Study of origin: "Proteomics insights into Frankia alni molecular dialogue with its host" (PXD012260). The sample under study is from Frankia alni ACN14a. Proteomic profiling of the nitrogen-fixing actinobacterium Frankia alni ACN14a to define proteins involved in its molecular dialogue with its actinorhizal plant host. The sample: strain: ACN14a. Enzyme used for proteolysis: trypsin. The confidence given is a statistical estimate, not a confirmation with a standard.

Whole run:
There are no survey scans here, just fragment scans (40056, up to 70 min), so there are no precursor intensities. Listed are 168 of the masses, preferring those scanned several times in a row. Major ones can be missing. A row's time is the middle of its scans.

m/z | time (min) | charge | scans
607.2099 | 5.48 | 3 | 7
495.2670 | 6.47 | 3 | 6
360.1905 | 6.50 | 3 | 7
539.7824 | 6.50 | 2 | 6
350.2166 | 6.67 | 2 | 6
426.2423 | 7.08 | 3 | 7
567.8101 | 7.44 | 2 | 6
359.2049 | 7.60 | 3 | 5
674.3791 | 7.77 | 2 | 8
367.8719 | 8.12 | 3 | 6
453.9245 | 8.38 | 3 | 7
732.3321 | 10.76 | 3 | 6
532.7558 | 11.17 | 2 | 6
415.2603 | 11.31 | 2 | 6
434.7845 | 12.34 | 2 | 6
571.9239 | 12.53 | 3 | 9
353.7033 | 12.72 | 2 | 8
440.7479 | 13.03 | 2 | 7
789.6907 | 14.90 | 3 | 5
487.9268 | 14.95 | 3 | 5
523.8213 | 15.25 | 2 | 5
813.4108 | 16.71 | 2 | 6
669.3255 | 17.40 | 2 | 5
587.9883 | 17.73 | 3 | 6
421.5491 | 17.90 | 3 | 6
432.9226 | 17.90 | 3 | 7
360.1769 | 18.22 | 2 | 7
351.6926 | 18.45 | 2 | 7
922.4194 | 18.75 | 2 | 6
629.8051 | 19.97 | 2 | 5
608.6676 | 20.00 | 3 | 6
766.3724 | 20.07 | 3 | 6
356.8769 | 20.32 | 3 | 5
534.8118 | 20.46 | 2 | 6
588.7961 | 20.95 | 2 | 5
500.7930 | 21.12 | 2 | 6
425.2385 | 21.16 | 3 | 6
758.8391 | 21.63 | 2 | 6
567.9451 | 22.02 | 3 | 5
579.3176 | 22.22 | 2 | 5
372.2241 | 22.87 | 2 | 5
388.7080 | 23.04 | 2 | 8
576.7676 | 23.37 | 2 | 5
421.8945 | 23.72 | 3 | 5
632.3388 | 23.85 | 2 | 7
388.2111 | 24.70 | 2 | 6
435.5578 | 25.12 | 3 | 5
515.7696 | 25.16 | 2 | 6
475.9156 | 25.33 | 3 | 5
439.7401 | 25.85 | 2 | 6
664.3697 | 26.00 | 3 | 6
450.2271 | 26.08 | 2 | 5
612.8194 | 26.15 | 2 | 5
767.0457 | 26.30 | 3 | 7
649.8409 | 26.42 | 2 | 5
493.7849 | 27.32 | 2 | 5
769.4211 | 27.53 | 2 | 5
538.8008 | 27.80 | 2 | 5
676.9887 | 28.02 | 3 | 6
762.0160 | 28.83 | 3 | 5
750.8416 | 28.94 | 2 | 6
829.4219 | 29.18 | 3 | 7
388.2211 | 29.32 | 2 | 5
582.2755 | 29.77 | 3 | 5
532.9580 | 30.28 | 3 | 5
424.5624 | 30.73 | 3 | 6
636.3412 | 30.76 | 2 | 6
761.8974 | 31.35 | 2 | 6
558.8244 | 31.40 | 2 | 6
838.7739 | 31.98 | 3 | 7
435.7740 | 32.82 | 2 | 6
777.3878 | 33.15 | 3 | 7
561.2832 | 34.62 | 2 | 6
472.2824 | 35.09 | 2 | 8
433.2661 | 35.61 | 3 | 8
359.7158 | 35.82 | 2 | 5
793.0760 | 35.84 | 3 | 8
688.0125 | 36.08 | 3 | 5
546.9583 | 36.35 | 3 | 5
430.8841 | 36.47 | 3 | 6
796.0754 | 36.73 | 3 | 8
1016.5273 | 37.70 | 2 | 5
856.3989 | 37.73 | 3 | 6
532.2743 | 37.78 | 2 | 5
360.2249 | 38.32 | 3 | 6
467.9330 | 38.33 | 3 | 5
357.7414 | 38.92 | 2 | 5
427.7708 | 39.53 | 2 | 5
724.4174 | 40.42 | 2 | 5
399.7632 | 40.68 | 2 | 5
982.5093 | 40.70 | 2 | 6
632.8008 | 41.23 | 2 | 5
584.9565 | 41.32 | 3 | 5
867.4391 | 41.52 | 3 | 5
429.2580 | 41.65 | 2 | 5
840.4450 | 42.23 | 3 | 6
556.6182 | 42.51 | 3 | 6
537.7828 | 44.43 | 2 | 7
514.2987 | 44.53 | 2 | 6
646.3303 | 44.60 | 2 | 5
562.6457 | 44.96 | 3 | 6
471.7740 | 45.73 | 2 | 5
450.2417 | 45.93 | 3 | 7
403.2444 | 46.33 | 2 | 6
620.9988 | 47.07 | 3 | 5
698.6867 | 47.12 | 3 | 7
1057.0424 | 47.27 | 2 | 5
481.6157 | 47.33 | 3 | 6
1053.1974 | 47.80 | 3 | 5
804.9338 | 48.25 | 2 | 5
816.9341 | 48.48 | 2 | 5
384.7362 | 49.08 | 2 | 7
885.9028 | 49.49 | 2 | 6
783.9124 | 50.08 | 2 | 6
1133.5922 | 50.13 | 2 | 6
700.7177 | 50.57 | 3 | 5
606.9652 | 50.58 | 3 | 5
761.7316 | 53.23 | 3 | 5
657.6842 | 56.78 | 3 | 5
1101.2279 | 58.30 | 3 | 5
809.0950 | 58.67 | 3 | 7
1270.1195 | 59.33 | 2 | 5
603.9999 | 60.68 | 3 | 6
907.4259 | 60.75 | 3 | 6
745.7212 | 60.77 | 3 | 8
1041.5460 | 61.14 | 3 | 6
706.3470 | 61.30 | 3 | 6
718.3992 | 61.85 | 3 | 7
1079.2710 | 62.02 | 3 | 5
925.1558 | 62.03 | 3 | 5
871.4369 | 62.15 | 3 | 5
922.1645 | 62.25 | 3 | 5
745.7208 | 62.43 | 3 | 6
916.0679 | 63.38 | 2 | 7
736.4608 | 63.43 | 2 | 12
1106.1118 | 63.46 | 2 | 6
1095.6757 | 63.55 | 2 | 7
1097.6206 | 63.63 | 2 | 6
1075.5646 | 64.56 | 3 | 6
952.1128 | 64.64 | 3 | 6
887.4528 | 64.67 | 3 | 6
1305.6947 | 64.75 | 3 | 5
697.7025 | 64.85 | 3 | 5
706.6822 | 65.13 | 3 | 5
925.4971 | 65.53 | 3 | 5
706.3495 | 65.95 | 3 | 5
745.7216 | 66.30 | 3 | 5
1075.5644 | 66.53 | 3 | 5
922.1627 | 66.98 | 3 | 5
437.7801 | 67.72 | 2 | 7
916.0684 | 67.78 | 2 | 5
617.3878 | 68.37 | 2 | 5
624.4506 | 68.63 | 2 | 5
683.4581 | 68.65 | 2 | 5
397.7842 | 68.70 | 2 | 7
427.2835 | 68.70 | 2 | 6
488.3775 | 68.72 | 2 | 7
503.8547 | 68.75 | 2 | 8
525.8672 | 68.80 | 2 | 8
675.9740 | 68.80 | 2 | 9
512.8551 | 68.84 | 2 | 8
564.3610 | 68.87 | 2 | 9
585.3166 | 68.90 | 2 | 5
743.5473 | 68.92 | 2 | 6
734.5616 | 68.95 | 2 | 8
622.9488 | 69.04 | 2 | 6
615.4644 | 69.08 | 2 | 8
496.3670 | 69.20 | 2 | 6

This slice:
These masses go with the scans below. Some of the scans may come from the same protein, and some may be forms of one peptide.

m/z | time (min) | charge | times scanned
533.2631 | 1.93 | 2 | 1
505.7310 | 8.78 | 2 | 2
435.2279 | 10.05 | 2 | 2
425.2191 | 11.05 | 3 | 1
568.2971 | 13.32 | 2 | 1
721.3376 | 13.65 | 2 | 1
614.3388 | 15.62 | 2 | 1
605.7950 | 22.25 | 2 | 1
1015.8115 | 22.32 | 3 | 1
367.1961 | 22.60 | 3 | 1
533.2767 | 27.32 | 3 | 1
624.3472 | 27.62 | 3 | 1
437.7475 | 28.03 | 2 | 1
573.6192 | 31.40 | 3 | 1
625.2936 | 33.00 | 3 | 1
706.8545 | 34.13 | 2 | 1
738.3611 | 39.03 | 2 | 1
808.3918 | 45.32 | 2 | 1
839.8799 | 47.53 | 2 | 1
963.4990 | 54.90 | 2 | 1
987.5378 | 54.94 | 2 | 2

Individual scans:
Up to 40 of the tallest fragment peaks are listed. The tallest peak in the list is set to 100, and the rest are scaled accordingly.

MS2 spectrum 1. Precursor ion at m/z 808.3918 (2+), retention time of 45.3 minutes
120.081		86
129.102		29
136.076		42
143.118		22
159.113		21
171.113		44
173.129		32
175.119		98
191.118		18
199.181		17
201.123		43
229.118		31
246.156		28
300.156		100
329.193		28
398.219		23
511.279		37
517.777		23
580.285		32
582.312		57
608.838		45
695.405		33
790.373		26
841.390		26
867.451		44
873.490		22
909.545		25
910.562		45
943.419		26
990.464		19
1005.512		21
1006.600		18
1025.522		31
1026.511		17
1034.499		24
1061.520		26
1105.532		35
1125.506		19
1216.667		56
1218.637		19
Proposed sequence: no peptide assigned

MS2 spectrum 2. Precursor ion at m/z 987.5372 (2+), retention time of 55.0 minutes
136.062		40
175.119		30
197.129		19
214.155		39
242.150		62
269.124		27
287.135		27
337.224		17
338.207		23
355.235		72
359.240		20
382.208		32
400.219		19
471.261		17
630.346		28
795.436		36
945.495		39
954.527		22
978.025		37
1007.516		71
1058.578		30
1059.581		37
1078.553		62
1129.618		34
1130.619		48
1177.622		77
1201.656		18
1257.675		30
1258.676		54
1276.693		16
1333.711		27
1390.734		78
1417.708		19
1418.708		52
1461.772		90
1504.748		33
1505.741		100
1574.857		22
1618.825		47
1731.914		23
Proposed sequence: GQTLIAGGVVAPDATSFTLR
Confidence: 0.99
Fragment ions:
136.062		40 ?
175.119		30 y1
197.129		19 ?
214.155		39 ?
242.150		62 int IAG
269.124		27 b3-H2O
287.135		27 b3
337.224		17 ?
338.207		23 ?
355.235		72 int LIAG
359.240		20 ?
382.208		32 b4-H2O
400.219		19 b4
471.261		17 ?
630.346		28 ?
795.436		36 y7
945.495		39 ?
954.527		22 ?
978.025		37 ?
1007.516		71 y9
1058.578		30 ?
1059.581		37 ?
1078.553		62 y10
1129.618		34 ?
1130.619		48 ?
1177.622		77 y11
1201.656		18 ?
1257.675		30 ?
1258.676		54 y12-H2O
1276.693		16 y12
1333.711		27 y13
1390.734		78 y14
1417.708		19 ?
1418.708		52 ?
1461.772		90 y15
1504.748		33 ?
1505.741		100 ?
1574.857		22 y16
1618.825		47 ?
1731.914		23 ?

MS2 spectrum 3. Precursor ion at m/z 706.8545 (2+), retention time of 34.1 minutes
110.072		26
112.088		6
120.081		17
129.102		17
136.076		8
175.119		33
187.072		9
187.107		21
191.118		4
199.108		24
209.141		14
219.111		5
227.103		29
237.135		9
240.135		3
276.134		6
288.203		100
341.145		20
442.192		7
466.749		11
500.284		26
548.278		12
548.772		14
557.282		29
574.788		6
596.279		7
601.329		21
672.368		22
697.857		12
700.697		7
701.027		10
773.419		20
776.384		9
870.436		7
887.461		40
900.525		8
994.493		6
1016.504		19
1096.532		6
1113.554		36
Proposed sequence: ADLPENTATPDIR
Confidence: 0.99
Fragment ions:
110.072		26 ?
112.088		6 Imm-R-NH3
120.081		17 ?
129.102		17 ?
136.076		8 ?
175.119		33 y1
187.072		9 b2
187.107		21 ?
191.118		4 ?
199.108		24 int TP
209.141		14 ?
219.111		5 ?
227.103		29 int PE
237.135		9 ?
240.135		3 ?
276.134		6 ?
288.203		100 y2
341.145		20 int PEN
442.192		7 int PENT
466.749		11 ?
500.284		26 y4
548.278		12 y10-H2O^2
548.772		14 y10-NH3^2
557.282		29 y10^2
574.788		6 ?
596.279		7 ?
601.329		21 y5
672.368		22 y6
697.857		12 prec-H2O^2
700.697		7 ?
701.027		10 ?
773.419		20 y7
776.384		9 ?
870.436		7 y8-NH3
887.461		40 y8
900.525		8 ?
994.493		6 ?
1016.504		19 y9
1096.532		6 y10-NH3
1113.554		36 y10

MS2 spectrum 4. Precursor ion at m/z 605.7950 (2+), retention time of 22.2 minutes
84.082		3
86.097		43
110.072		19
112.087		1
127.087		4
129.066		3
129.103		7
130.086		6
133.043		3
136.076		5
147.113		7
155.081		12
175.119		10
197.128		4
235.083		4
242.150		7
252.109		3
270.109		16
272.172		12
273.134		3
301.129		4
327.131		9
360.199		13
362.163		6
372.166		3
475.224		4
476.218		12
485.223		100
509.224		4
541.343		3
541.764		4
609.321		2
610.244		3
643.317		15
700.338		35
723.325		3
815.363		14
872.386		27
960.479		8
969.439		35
Proposed sequence: GALPGDGPADNAR
Confidence: 0.99
Fragment ions:
84.082		3 ?
86.097		43 Imm-L/I
110.072		19 ?
112.087		1 Imm-R-NH3
127.087		4 int PG-CO
129.066		3 b2
129.103		7 ?
130.086		6 ?
133.043		3 ?
136.076		5 ?
147.113		7 ?
155.081		12 int PG
175.119		10 y1
197.128		4 ?
235.083		4 ?
242.150		7 b3
252.109		3 ?
270.109		16 int PGD
272.172		12 ?
273.134		3 ?
301.129		4 ?
327.131		9 int PGDG
360.199		13 y3
362.163		6 ?
372.166		3 ?
475.224		4 y4
476.218		12 y10-H2O^2
485.223		100 y10^2
509.224		4 ?
541.343		3 ?
541.764		4 y11^2
609.321		2 ?
610.244		3 ?
643.317		15 y6
700.338		35 y7
723.325		3 ?
815.363		14 y8
872.386		27 y9
960.479		8 ?
969.439		35 y10

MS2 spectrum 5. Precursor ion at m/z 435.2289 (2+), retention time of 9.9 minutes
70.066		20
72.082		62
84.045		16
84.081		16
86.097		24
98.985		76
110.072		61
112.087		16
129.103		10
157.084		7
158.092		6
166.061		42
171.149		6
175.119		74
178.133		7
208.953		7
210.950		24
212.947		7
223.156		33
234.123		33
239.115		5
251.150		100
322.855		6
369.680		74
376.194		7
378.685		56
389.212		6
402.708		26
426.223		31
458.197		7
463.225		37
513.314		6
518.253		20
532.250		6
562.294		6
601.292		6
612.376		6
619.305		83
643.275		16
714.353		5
Proposed sequence: LHTEVDR
Confidence: 0.90
Fragment ions:
70.066		20 ?
72.082		62 Imm-V
84.045		16 Imm-E-H2O
84.081		16 ?
86.097		24 Imm-L/I
98.985		76 ?
110.072		61 Imm-H
112.087		16 Imm-R-NH3
129.103		10 ?
157.084		7 ?
158.092		6 y1-NH3
166.061		42 ?
171.149		6 ?
175.119		74 y1
178.133		7 ?
208.953		7 ?
210.950		24 ?
212.947		7 ?
223.156		33 a2
234.123		33 ?
239.115		5 int HT
251.150		100 b2
322.855		6 ?
369.680		74 y6-H2O^2
376.194		7 ?
378.685		56 y6^2
389.212		6 y3
402.708		26 ?
426.223		31 prec-H2O^2
458.197		7 ?
463.225		37 b4-H2O
513.314		6 ?
518.253		20 y4
532.250		6 ?
562.294		6 b5-H2O
601.292		6 y5-H2O
612.376		6 ?
619.305		83 y5
643.275		16 ?
714.353		5 ?

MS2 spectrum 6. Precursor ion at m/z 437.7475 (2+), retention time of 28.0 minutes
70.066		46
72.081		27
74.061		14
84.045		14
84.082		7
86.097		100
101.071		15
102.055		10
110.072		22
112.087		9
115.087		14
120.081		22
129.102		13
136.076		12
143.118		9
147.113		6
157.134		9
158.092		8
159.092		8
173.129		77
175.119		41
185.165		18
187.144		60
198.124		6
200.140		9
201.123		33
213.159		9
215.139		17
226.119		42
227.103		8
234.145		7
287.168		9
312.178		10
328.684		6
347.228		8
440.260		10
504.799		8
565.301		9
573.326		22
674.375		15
Proposed sequence: SLTPELSK
Confidence: 0.99
Fragment ions:
70.066		46 Imm-P
72.081		27 ?
74.061		14 Imm-T
84.045		14 Imm-E-H2O
84.082		7 Imm-K-NH3
86.097		100 Imm-L/I
101.071		15 ?
102.055		10 Imm-E
110.072		22 ?
112.087		9 ?
115.087		14 ?
120.081		22 ?
129.102		13 y1-H2O
136.076		12 ?
143.118		9 ?
147.113		6 y1
157.134		9 ?
158.092		8 ?
159.092		8 ?
173.129		77 a2
175.119		41 ?
185.165		18 ?
187.144		60 int LT-CO
198.124		6 ?
200.140		9 ?
201.123		33 b2
213.159		9 ?
215.139		17 int LT
226.119		42 ?
227.103		8 int PE
234.145		7 y2
287.168		9 y5^2
312.178		10 ?
328.684		6 y6-H2O^2
347.228		8 y3
440.260		10 ?
504.799		8 ?
565.301		9 ?
573.326		22 y5
674.375		15 y6

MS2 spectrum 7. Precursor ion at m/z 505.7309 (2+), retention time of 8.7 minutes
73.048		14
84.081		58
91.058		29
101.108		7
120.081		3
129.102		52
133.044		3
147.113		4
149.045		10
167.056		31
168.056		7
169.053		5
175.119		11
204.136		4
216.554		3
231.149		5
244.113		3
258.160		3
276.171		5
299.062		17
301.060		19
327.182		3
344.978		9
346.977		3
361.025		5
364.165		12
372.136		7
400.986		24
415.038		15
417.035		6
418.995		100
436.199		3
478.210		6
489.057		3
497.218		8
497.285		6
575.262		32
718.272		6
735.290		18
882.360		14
Proposed sequence: KFC[Carbamidomethyl]PNC[Carbamidomethyl]GK
Confidence: 0.99
Fragment ions:
73.048		14 ?
84.081		58 Imm-K-NH3
91.058		29 ?
101.108		7 a1
120.081		3 Imm-F
129.102		52 y1-H2O
133.044		3 Imm-C(cam)
147.113		4 y1
149.045		10 ?
167.056		31 ?
168.056		7 ?
169.053		5 ?
175.119		11 ?
204.136		4 y2
216.554		3 ?
231.149		5 ?
244.113		3 ?
258.160		3 b2-H2O
276.171		5 b2
299.062		17 ?
301.060		19 ?
327.182		3 ?
344.978		9 ?
346.977		3 ?
361.025		5 ?
364.165		12 y3
372.136		7 int C[Carbamidomethyl]PN
400.986		24 ?
415.038		15 ?
417.035		6 ?
418.995		100 ?
436.199		3 b3
478.210		6 y4
489.057		3 ?
497.218		8 prec-NH3^2
497.285		6 ?
575.262		32 y5
718.272		6 y6-NH3
735.290		18 y6
882.360		14 y7

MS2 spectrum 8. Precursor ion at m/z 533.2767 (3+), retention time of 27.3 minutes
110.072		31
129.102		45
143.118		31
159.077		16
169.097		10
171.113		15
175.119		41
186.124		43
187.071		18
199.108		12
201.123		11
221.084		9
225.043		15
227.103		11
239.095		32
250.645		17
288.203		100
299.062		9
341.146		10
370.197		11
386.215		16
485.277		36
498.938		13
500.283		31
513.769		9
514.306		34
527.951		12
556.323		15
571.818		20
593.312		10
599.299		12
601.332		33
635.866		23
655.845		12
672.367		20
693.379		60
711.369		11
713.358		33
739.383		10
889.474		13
Compared with scan 3, the neutral mass is about 185.11 Da heavier. Recurring here: scan 3's y1, y2, y4, y5 and y6.
Proposed sequence: GKADLPENTATPDIR
Confidence: 0.99
Fragment ions:
110.072		31 ?
129.102		45 ?
143.118		31 ?
159.077		16 ?
169.097		10 b2-NH3
171.113		15 ?
175.119		41 y1
186.124		43 b2
187.071		18 ?
199.108		12 ?
201.123		11 ?
221.084		9 ?
225.043		15 ?
227.103		11 ?
239.095		32 ?
250.645		17 y4^2
288.203		100 y2
299.062		9 ?
341.146		10 int PEN
370.197		11 ?
386.215		16 ?
485.277		36 b5
498.938		13 ?
500.283		31 y4
513.769		9 ?
514.306		34 ?
527.951		12 ?
556.323		15 ?
571.818		20 ?
593.312		10 ?
599.299		12 ?
601.332		33 y5
635.866		23 ?
655.845		12 ?
672.367		20 y6
693.379		60 ?
711.369		11 b7
713.358		33 ?
739.383		10 ?
889.474		13 ?

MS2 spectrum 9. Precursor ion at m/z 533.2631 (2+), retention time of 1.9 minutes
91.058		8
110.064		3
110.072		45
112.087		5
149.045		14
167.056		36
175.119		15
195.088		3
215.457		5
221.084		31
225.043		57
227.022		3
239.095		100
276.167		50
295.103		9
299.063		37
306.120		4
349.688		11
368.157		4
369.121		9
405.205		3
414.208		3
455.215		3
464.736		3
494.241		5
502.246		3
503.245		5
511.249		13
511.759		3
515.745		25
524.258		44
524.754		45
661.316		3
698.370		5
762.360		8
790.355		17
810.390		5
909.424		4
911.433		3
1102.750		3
Proposed sequence: HTEHRETR
Confidence: 0.99
Fragment ions:
91.058		8 ?
110.064		3 ?
110.072		45 Imm-H
112.087		5 Imm-R-NH3
149.045		14 ?
167.056		36 ?
175.119		15 y1
195.088		3 ?
215.457		5 ?
221.084		31 ?
225.043		57 ?
227.022		3 ?
239.095		100 ?
276.167		50 y2
295.103		9 ?
299.063		37 ?
306.120		4 ?
349.688		11 y5^2
368.157		4 b3
369.121		9 ?
405.205		3 y3
414.208		3 y6^2
455.215		3 ?
464.736		3 y7^2
494.241		5 ?
502.246		3 ?
503.245		5 ?
511.249		13 ?
511.759		3 ?
515.745		25 ?
524.258		44 prec-H2O^2
524.754		45 prec-NH3^2
661.316		3 b5
698.370		5 y5
762.360		8 a6
790.355		17 b6
810.390		5 y6-NH3
909.424		4 ?
911.433		3 y7-NH3
1102.750		3 ?

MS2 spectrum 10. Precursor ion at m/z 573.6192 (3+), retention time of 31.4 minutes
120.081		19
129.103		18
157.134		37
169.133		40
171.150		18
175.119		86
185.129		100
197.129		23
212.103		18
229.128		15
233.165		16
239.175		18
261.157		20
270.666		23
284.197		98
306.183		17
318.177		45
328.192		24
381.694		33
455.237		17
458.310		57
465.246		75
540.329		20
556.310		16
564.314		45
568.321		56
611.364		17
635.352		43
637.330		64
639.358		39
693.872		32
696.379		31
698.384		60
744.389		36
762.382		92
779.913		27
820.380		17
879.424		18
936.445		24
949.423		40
Proposed sequence: SRGPGLAGSGDEAVFGGGK
Confidence: 0.99
Fragment ions:
120.081		19 Imm-F
129.103		18 y1-H2O
157.134		37 ?
169.133		40 ?
171.150		18 ?
175.119		86 ?
185.129		100 ?
197.129		23 ?
212.103		18 int GPG
229.128		15 ?
233.165		16 ?
239.175		18 ?
261.157		20 y3
270.666		23 ?
284.197		98 ?
306.183		17 ?
318.177		45 y4
328.192		24 ?
381.694		33 ?
455.237		17 b5
458.310		57 ?
465.246		75 y5
540.329		20 a6
556.310		16 ?
564.314		45 y6
568.321		56 b6
611.364		17 a7
635.352		43 y7
637.330		64 ?
639.358		39 b7
693.872		32 ?
696.379		31 b8
698.384		60 ?
744.389		36 ?
762.382		92 ?
779.913		27 ?
820.380		17 ?
879.424		18 y9
936.445		24 y10
949.423		40 ?

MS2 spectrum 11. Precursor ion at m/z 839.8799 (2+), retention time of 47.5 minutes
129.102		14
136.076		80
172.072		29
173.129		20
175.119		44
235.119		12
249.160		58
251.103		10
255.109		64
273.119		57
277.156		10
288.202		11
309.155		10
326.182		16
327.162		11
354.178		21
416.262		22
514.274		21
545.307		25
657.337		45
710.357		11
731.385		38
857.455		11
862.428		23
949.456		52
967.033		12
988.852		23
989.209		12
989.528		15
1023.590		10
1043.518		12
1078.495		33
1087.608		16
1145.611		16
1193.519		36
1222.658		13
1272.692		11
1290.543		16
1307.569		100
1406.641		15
Proposed sequence: GNTVNDESMWEQLR
Confidence: 0.99
Fragment ions:
129.102		14 ?
136.076		80 ?
172.072		29 b2
173.129		20 ?
175.119		44 y1
235.119		12 ?
249.160		58 ?
251.103		10 ?
255.109		64 b3-H2O
273.119		57 b3
277.156		10 ?
288.202		11 y2
309.155		10 ?
326.182		16 ?
327.162		11 ?
354.178		21 b4-H2O
416.262		22 y3
514.274		21 ?
545.307		25 y4
657.337		45 ?
710.357		11 ?
731.385		38 y5
857.455		11 ?
862.428		23 y6
949.456		52 y7
967.033		12 ?
988.852		23 ?
989.209		12 ?
989.528		15 ?
1023.590		10 ?
1043.518		12 ?
1078.495		33 y8
1087.608		16 ?
1145.611		16 ?
1193.519		36 y9
1222.658		13 ?
1272.692		11 ?
1290.543		16 y10-NH3
1307.569		100 y10
1406.641		15 y11

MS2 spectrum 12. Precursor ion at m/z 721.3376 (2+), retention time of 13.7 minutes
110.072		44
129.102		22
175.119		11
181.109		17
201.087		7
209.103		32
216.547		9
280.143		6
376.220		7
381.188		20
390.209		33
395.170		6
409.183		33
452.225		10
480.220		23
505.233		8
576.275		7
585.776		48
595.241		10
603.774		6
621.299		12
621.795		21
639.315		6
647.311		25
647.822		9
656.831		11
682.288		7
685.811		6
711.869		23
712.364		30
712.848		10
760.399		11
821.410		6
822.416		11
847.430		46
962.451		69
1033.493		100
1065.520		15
Proposed sequence: AEAHADSLAADNTR
Confidence: 0.99
Fragment ions:
110.072		44 Imm-H
129.102		22 ?
175.119		11 y1
181.109		17 int AH-CO
201.087		7 b2
209.103		32 int AH
216.547		9 ?
280.143		6 ?
376.220		7 ?
381.188		20 a4
390.209		33 y3
395.170		6 int AHAD
409.183		33 b4
452.225		10 a5
480.220		23 b5
505.233		8 y4
576.275		7 y5
585.776		48 y11^2
595.241		10 b6
603.774		6 ?
621.299		12 y12^2
621.795		21 ?
639.315		6 ?
647.311		25 y6
647.822		9 ?
656.831		11 ?
682.288		7 b7
685.811		6 y13^2
711.869		23 ?
712.364		30 ?
712.848		10 ?
760.399		11 y7
821.410		6 ?
822.416		11 ?
847.430		46 y8
962.451		69 y9
1033.493		100 y10
1065.520		15 ?

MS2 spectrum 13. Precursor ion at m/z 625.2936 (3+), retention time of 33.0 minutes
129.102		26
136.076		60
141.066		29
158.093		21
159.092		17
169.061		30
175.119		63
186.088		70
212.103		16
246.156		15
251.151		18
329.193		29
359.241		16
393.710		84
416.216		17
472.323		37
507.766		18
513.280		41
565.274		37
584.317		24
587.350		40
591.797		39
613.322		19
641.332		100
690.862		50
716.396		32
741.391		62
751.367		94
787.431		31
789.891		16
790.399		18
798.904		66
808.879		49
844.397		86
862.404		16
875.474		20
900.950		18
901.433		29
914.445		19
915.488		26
Proposed sequence: ANADGEREDGAAEDLLAR isolated at M+1
Confidence: 0.99
Fragment ions:
129.102		26 ?
136.076		60 ?
141.066		29 ?
158.093		21 a2
159.092		17 ?
169.061		30 b2-NH3
175.119		63 y1
186.088		70 b2
212.103		16 ?
246.156		15 y2
251.151		18 ?
329.193		29 ?
359.241		16 y3
393.710		84 ?
416.216		17 ?
472.323		37 y4
507.766		18 ?
513.280		41 ?
565.274		37 ?
584.317		24 ?
587.350		40 y5
591.797		39 ?
613.322		19 ?
641.332		100 ?
690.862		50 ?
716.396		32 y6
741.391		62 ?
751.367		94 y14^2
787.431		31 y7
789.891		16 ?
790.399		18 ?
798.904		66 ?
808.879		49 y15^2
844.397		86 y16^2
862.404		16 ?
875.474		20 ?
900.950		18 ?
901.433		29 ?
914.445		19 ?
915.488		26 y9

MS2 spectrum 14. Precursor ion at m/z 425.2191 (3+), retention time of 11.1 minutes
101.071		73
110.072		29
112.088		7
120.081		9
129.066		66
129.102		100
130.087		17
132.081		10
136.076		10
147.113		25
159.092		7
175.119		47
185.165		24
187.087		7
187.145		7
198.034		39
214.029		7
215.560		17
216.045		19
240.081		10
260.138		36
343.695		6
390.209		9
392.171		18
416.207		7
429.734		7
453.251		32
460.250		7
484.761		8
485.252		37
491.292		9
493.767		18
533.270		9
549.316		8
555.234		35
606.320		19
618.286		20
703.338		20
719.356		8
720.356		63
Proposed sequence: TWQTAHVM[Oxidation]KR
Confidence: 0.95
Fragment ions:
101.071		73 Imm-Q
110.072		29 Imm-H
112.088		7 Imm-R-NH3
120.081		9 ?
129.066		66 ?
129.102		100 ?
130.087		17 ?
132.081		10 ?
136.076		10 ?
147.113		25 ?
159.092		7 Imm-W
175.119		47 y1
185.165		24 ?
187.087		7 ?
187.145		7 ?
198.034		39 ?
214.029		7 ?
215.560		17 ?
216.045		19 ?
240.081		10 ?
260.138		36 a2
343.695		6 y5^2
390.209		9 ?
392.171		18 ?
416.207		7 ?
429.734		7 y7^2
453.251		32 ?
460.250		7 ?
484.761		8 y8-H2O^2
485.252		37 y8-NH3^2
491.292		9 ?
493.767		18 y8^2
533.270		9 ?
549.316		8 y4
555.234		35 ?
606.320		19 ?
618.286		20 ?
703.338		20 ?
719.356		8 ?
720.356		63 ?

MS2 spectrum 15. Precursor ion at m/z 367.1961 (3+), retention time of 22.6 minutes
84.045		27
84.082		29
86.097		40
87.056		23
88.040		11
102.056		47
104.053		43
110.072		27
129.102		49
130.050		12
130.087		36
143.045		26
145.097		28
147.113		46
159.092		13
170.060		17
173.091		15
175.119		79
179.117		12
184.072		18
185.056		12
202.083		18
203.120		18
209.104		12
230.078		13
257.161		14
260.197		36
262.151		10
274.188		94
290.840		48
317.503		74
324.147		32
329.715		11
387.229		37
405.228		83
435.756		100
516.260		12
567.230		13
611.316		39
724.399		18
Proposed sequence: NDPDRLELK
Confidence: 0.99
Fragment ions:
84.045		27 Imm-E-H2O
84.082		29 Imm-K-NH3
86.097		40 Imm-L/I
87.056		23 a1
88.040		11 Imm-D
102.056		47 Imm-E
104.053		43 ?
110.072		27 ?
129.102		49 y1-H2O
130.050		12 ?
130.087		36 y1-NH3
143.045		26 ?
145.097		28 ?
147.113		46 y1
159.092		13 ?
170.060		17 ?
173.091		15 ?
175.119		79 ?
179.117		12 ?
184.072		18 ?
185.056		12 ?
202.083		18 a2
203.120		18 ?
209.104		12 ?
230.078		13 b2
257.161		14 ?
260.197		36 y2
262.151		10 ?
274.188		94 ?
290.840		48 y7^3
317.503		74 ?
324.147		32 ?
329.715		11 y5^2
387.229		37 y6^2
405.228		83 ?
435.756		100 y7^2
516.260		12 ?
567.230		13 ?
611.316		39 int PDRLE
724.399		18 int PDRLEL

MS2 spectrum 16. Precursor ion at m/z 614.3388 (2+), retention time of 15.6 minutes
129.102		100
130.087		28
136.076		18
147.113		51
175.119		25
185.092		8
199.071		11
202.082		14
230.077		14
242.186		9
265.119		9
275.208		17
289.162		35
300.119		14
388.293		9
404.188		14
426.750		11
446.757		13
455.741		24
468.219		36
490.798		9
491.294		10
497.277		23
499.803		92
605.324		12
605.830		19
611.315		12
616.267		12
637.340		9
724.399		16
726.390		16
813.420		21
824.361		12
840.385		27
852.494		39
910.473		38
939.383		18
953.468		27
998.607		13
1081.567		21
Against scan 15, the neutral mass is about 128.10 Da heavier. Shared peaks include scan 15's b2 and y1. Moved by the same mass, divided by the ion's charge: that scan's y2 to 388.29 (y3 here), y7^2 to 499.80 (y8^2 here).
Proposed sequence: NDPDRLELKK
Confidence: 0.90
Fragment ions:
129.102		100 y1-H2O
130.087		28 y1-NH3
136.076		18 ?
147.113		51 y1
175.119		25 ?
185.092		8 ?
199.071		11 ?
202.082		14 a2
230.077		14 b2
242.186		9 int LK
265.119		9 ?
275.208		17 y2
289.162		35 ?
300.119		14 ?
388.293		9 y3
404.188		14 ?
426.750		11 ?
446.757		13 ?
455.741		24 ?
468.219		36 ?
490.798		9 y8-H2O^2
491.294		10 y8-NH3^2
497.277		23 ?
499.803		92 y8^2
605.324		12 ?
605.830		19 prec-NH3^2
611.315		12 int PDRLE
616.267		12 ?
637.340		9 ?
724.399		16 int PDRLEL
726.390		16 ?
813.420		21 ?
824.361		12 ?
840.385		27 b7
852.494		39 ?
910.473		38 ?
939.383		18 ?
953.468		27 b8
998.607		13 y8
1081.567		21 b9
Probably co-isolated: YEYRPDDGGR, charge 2, m/z 614.27; its peaks: 175.12 (y1) | 289.16 (y3) | 404.19 (y4) | 616.27 (y6) | 824.36 (b6) | 939.38 (b7)

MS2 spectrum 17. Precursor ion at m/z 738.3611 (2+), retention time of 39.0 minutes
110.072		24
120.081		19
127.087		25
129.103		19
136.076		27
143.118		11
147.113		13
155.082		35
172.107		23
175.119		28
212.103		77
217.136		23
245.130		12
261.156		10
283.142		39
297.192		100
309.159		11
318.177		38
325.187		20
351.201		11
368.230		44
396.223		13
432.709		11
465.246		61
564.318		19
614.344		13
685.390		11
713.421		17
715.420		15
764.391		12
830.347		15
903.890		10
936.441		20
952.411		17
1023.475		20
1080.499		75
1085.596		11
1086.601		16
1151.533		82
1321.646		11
Against scan 10, the neutral mass is about 243.13 Da lighter. Shared peaks include that scan's y3, y4, y5, y6 and y10. Moved by the same mass: that scan's b5 to 212.10 (b3 here), b6 to 325.19 (b4 here), b7 to 396.22 (b5 here).
Proposed sequence: GPGLAGSGDEAVFGGGK
Confidence: 0.99
Fragment ions:
110.072		24 ?
120.081		19 Imm-F
127.087		25 a2
129.103		19 y1-H2O
136.076		27 ?
143.118		11 ?
147.113		13 y1
155.082		35 b2
172.107		23 ?
175.119		28 ?
212.103		77 b3
217.136		23 ?
245.130		12 ?
261.156		10 y3
283.142		39 ?
297.192		100 a4
309.159		11 ?
318.177		38 y4
325.187		20 b4
351.201		11 ?
368.230		44 a5
396.223		13 b5
432.709		11 ?
465.246		61 y5
564.318		19 y6
614.344		13 ?
685.390		11 ?
713.421		17 ?
715.420		15 ?
764.391		12 y8
830.347		15 ?
903.890		10 ?
936.441		20 y10
952.411		17 ?
1023.475		20 y11
1080.499		75 y12
1085.596		11 ?
1086.601		16 ?
1151.533		82 y13
1321.646		11 y15

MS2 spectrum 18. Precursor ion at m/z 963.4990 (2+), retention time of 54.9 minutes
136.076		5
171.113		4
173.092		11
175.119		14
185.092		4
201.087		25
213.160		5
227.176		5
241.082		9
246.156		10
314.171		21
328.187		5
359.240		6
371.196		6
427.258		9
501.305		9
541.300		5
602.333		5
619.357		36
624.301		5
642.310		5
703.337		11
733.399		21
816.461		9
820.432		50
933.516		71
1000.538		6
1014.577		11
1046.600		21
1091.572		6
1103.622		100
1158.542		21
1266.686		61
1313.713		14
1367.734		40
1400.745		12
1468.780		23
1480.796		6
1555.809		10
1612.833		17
Proposed sequence: AELGSTTYGILSNPYLAR
Confidence: 0.99
Fragment ions:
136.076		5 Imm-Y
171.113		4 int LG
173.092		11 a2
175.119		14 y1
185.092		4 ?
201.087		25 b2
213.160		5 ?
227.176		5 int IL
241.082		9 ?
246.156		10 y2
314.171		21 b3
328.187		5 ?
359.240		6 y3
371.196		6 b4
427.258		9 ?
501.305		9 ?
541.300		5 ?
602.333		5 y5-NH3
619.357		36 y5
624.301		5 ?
642.310		5 b7-H2O
703.337		11 ?
733.399		21 y6
816.461		9 ?
820.432		50 y7
933.516		71 y8
1000.538		6 ?
1014.577		11 ?
1046.600		21 y9
1091.572		6 ?
1103.622		100 y10
1158.542		21 ?
1266.686		61 y11
1313.713		14 ?
1367.734		40 y12
1400.745		12 ?
1468.780		23 y13
1480.796		6 ?
1555.809		10 y14
1612.833		17 y15
Probably co-isolated: VDVLVSPTTPTPAFPLGSK, charge 2, m/z 963.54; its peaks: 427.26 (b4) | 501.31 (y5) | 816.46 (y8) | 1313.71 (y13) | 1400.75 (y14)

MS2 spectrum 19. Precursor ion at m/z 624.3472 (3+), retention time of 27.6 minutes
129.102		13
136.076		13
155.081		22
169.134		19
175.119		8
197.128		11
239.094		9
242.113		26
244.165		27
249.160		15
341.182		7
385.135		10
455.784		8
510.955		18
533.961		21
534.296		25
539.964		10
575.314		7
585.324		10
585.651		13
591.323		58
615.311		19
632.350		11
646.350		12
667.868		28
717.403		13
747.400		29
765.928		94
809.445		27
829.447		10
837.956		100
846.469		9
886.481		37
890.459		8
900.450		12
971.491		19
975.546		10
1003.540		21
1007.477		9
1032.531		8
Proposed sequence: VPGSPVAHTDRNVLRPVG
Confidence: 0.90
Fragment ions:
129.102		13 ?
136.076		13 ?
155.081		22 int PG
169.134		19 a2
175.119		8 ?
197.128		11 b2
239.094		9 ?
242.113		26 int PGS
244.165		27 ?
249.160		15 ?
341.182		7 b4
385.135		10 ?
455.784		8 y8^2
510.955		18 ?
533.961		21 ?
534.296		25 ?
539.964		10 y15^3
575.314		7 ?
585.324		10 ?
585.651		13 ?
591.323		58 y17^3
615.311		19 ?
632.350		11 y11^2
646.350		12 ?
667.868		28 y12^2
717.403		13 y13^2
747.400		29 ?
765.928		94 y14^2
809.445		27 y15^2
829.447		10 y16-NH3^2
837.956		100 y16^2
846.469		9 ?
886.481		37 y17^2
890.459		8 ?
900.450		12 ?
971.491		19 ?
975.546		10 ?
1003.540		21 ?
1007.477		9 ?
1032.531		8 ?

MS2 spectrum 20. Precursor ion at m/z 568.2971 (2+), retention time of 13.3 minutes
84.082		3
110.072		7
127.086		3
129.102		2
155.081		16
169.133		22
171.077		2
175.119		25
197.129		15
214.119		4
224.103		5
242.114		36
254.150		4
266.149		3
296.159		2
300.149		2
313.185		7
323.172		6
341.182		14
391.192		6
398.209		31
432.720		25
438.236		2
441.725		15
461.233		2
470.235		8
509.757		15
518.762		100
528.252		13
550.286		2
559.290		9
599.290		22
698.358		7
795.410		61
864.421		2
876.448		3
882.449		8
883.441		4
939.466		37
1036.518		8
Compared with scan 19, the neutral mass is about 735.44 Da lighter. Shared peaks include that scan's b2 and b4. Moved by the same mass, divided by the ion's charge: scan 19's y12^2 to 300.15 (y5^2 here), y14^2 to 398.21 (y7^2 here), y15^2 to 441.73 (y8^2 here), y16^2 to 470.24 (y9^2 here), y17^2 to 518.76 (y10^2 here).
Proposed sequence: VPGSPVAHTDR
Confidence: 0.99
Fragment ions:
84.082		3 ?
110.072		7 Imm-H
127.086		3 int PG-CO
129.102		2 ?
155.081		16 int PG
169.133		22 a2
171.077		2 ?
175.119		25 y1
197.129		15 b2
214.119		4 ?
224.103		5 int PGS-H2O
242.114		36 int PGS
254.150		4 b3
266.149		3 ?
296.159		2 ?
300.149		2 y5^2
313.185		7 a4
323.172		6 b4-H2O
341.182		14 b4
391.192		6 y3
398.209		31 y7^2
432.720		25 y8-H2O^2
438.236		2 b5
441.725		15 y8^2
461.233		2 y9-H2O^2
470.235		8 y9^2
509.757		15 y10-H2O^2
518.762		100 y10^2
528.252		13 y4
550.286		2 ?
559.290		9 prec-H2O^2
599.290		22 y5
698.358		7 y6
795.410		61 y7
864.421		2 ?
876.448		3 ?
882.449		8 y8
883.441		4 ?
939.466		37 y9
1036.518		8 y10

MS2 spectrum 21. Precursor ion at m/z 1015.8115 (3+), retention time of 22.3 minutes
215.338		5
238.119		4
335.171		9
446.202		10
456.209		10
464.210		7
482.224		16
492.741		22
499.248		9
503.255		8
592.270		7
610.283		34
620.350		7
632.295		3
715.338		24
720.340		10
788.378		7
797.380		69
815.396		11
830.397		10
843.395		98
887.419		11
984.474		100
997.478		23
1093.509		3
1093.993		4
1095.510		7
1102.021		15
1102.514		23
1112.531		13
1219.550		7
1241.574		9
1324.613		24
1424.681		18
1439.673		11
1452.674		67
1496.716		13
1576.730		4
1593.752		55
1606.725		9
Proposed sequence: RTEQAEQPGPTEQPGPTEQPGPTEQAER
Confidence: 0.99
Fragment ions:
215.338		5 ?
238.119		4 ?
335.171		9 ?
446.202		10 ?
456.209		10 int PTEQ
464.210		7 ?
482.224		16 int PGPTE
492.741		22 y9^2
499.248		9 ?
503.255		8 y4
592.270		7 ?
610.283		34 int PGPTEQ
620.350		7 ?
632.295		3 y5
715.338		24 b6
720.340		10 y13^2
788.378		7 y15-H2O^2
797.380		69 y15^2
815.396		11 a7
830.397		10 y7
843.395		98 b7
887.419		11 y8
984.474		100 y9
997.478		23 b9
1093.509		3 y21-NH3^2
1093.993		4 ?
1095.510		7 y10-NH3
1102.021		15 y21^2
1102.514		23 y21^2 13C
1112.531		13 y10
1219.550		7 ?
1241.574		9 y11
1324.613		24 b12
1424.681		18 a13
1439.673		11 y13
1452.674		67 b13
1496.716		13 y14
1576.730		4 y15-NH3
1593.752		55 y15
1606.725		9 b15

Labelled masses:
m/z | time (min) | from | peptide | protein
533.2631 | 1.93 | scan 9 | HTEHRETR | rpmG
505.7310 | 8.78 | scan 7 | KFC[Carbamidomethyl]PNC[Carbamidomethyl]GK | rpmG
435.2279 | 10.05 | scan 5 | LHTEVDR | Uncharacterized protein (Q0RC69)
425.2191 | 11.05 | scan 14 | TWQTAHVM[Oxidation]KR | ureC
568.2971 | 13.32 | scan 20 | VPGSPVAHTDR | THAP4-like heme-binding domain-containing protein (Q0RKQ7)
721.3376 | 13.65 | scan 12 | AEAHADSLAADNTR | Uncharacterized protein (Q0RC69)
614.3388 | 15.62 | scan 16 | NDPDRLELKK | rpmG
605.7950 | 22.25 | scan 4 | GALPGDGPADNAR | ureC
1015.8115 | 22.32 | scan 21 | RTEQAEQPGPTEQPGPTEQPGPTEQAER | Superfamily I DNA and RNA helicases (Q0RGD6)
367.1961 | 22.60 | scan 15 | NDPDRLELK | rpmG
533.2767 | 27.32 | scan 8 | GKADLPENTATPDIR | ureC
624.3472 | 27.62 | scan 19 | VPGSPVAHTDRNVLRPVG | THAP4-like heme-binding domain-containing protein (Q0RKQ7)
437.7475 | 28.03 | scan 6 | SLTPELSK | Superfamily I DNA and RNA helicases (Q0RGD6)
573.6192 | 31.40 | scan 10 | SRGPGLAGSGDEAVFGGGK | ureC
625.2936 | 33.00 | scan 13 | ANADGEREDGAAEDLLAR isolated at M+1 | Uncharacterized protein (Q0RC69)
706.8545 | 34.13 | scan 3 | ADLPENTATPDIR | ureC
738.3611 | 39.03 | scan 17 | GPGLAGSGDEAVFGGGK | ureC
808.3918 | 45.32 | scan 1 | unassigned | -
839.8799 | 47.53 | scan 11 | GNTVNDESMWEQLR | ureC
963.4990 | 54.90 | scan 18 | AELGSTTYGILSNPYLAR | THAP4-like heme-binding domain-containing protein (Q0RKQ7)
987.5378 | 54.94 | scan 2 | GQTLIAGGVVAPDATSFTLR | THAP4-like heme-binding domain-containing protein (Q0RKQ7)

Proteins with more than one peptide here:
- Scans 2, 18, 19 and 20: 4 peptides of THAP4-like heme-binding domain-containing protein (FRAAL3254, Q0RKQ7). These scans cover residues 124-161 and 193-210 of its 210 residues.
- Scans 3, 4, 8, 10, 11, 14 and 17: 7 peptides of Urease subunit alpha (ureC, Q0RQS0). These scans cover residues 37-55, 206-219, 383-392, 395-407 and 529-543 of its 575 residues.
- Scans 5, 12 and 13: 3 peptides of Uncharacterized protein (FRAAL6335, Q0RC69). These scans cover residues 53-70 and 272-292 of its 347 residues.
- Scans 6 and 21: 2 peptides of Superfamily I DNA and RNA helicases (FRAAL4811, Q0RGD6). These scans cover residues 673-680 and 721-748 of its 751 residues.
- Scans 7, 9, 15 and 16: 4 peptides of Large ribosomal subunit protein bL33 (rpmG, Q0RRU1). These scans cover residues 30-54 of its 54 residues.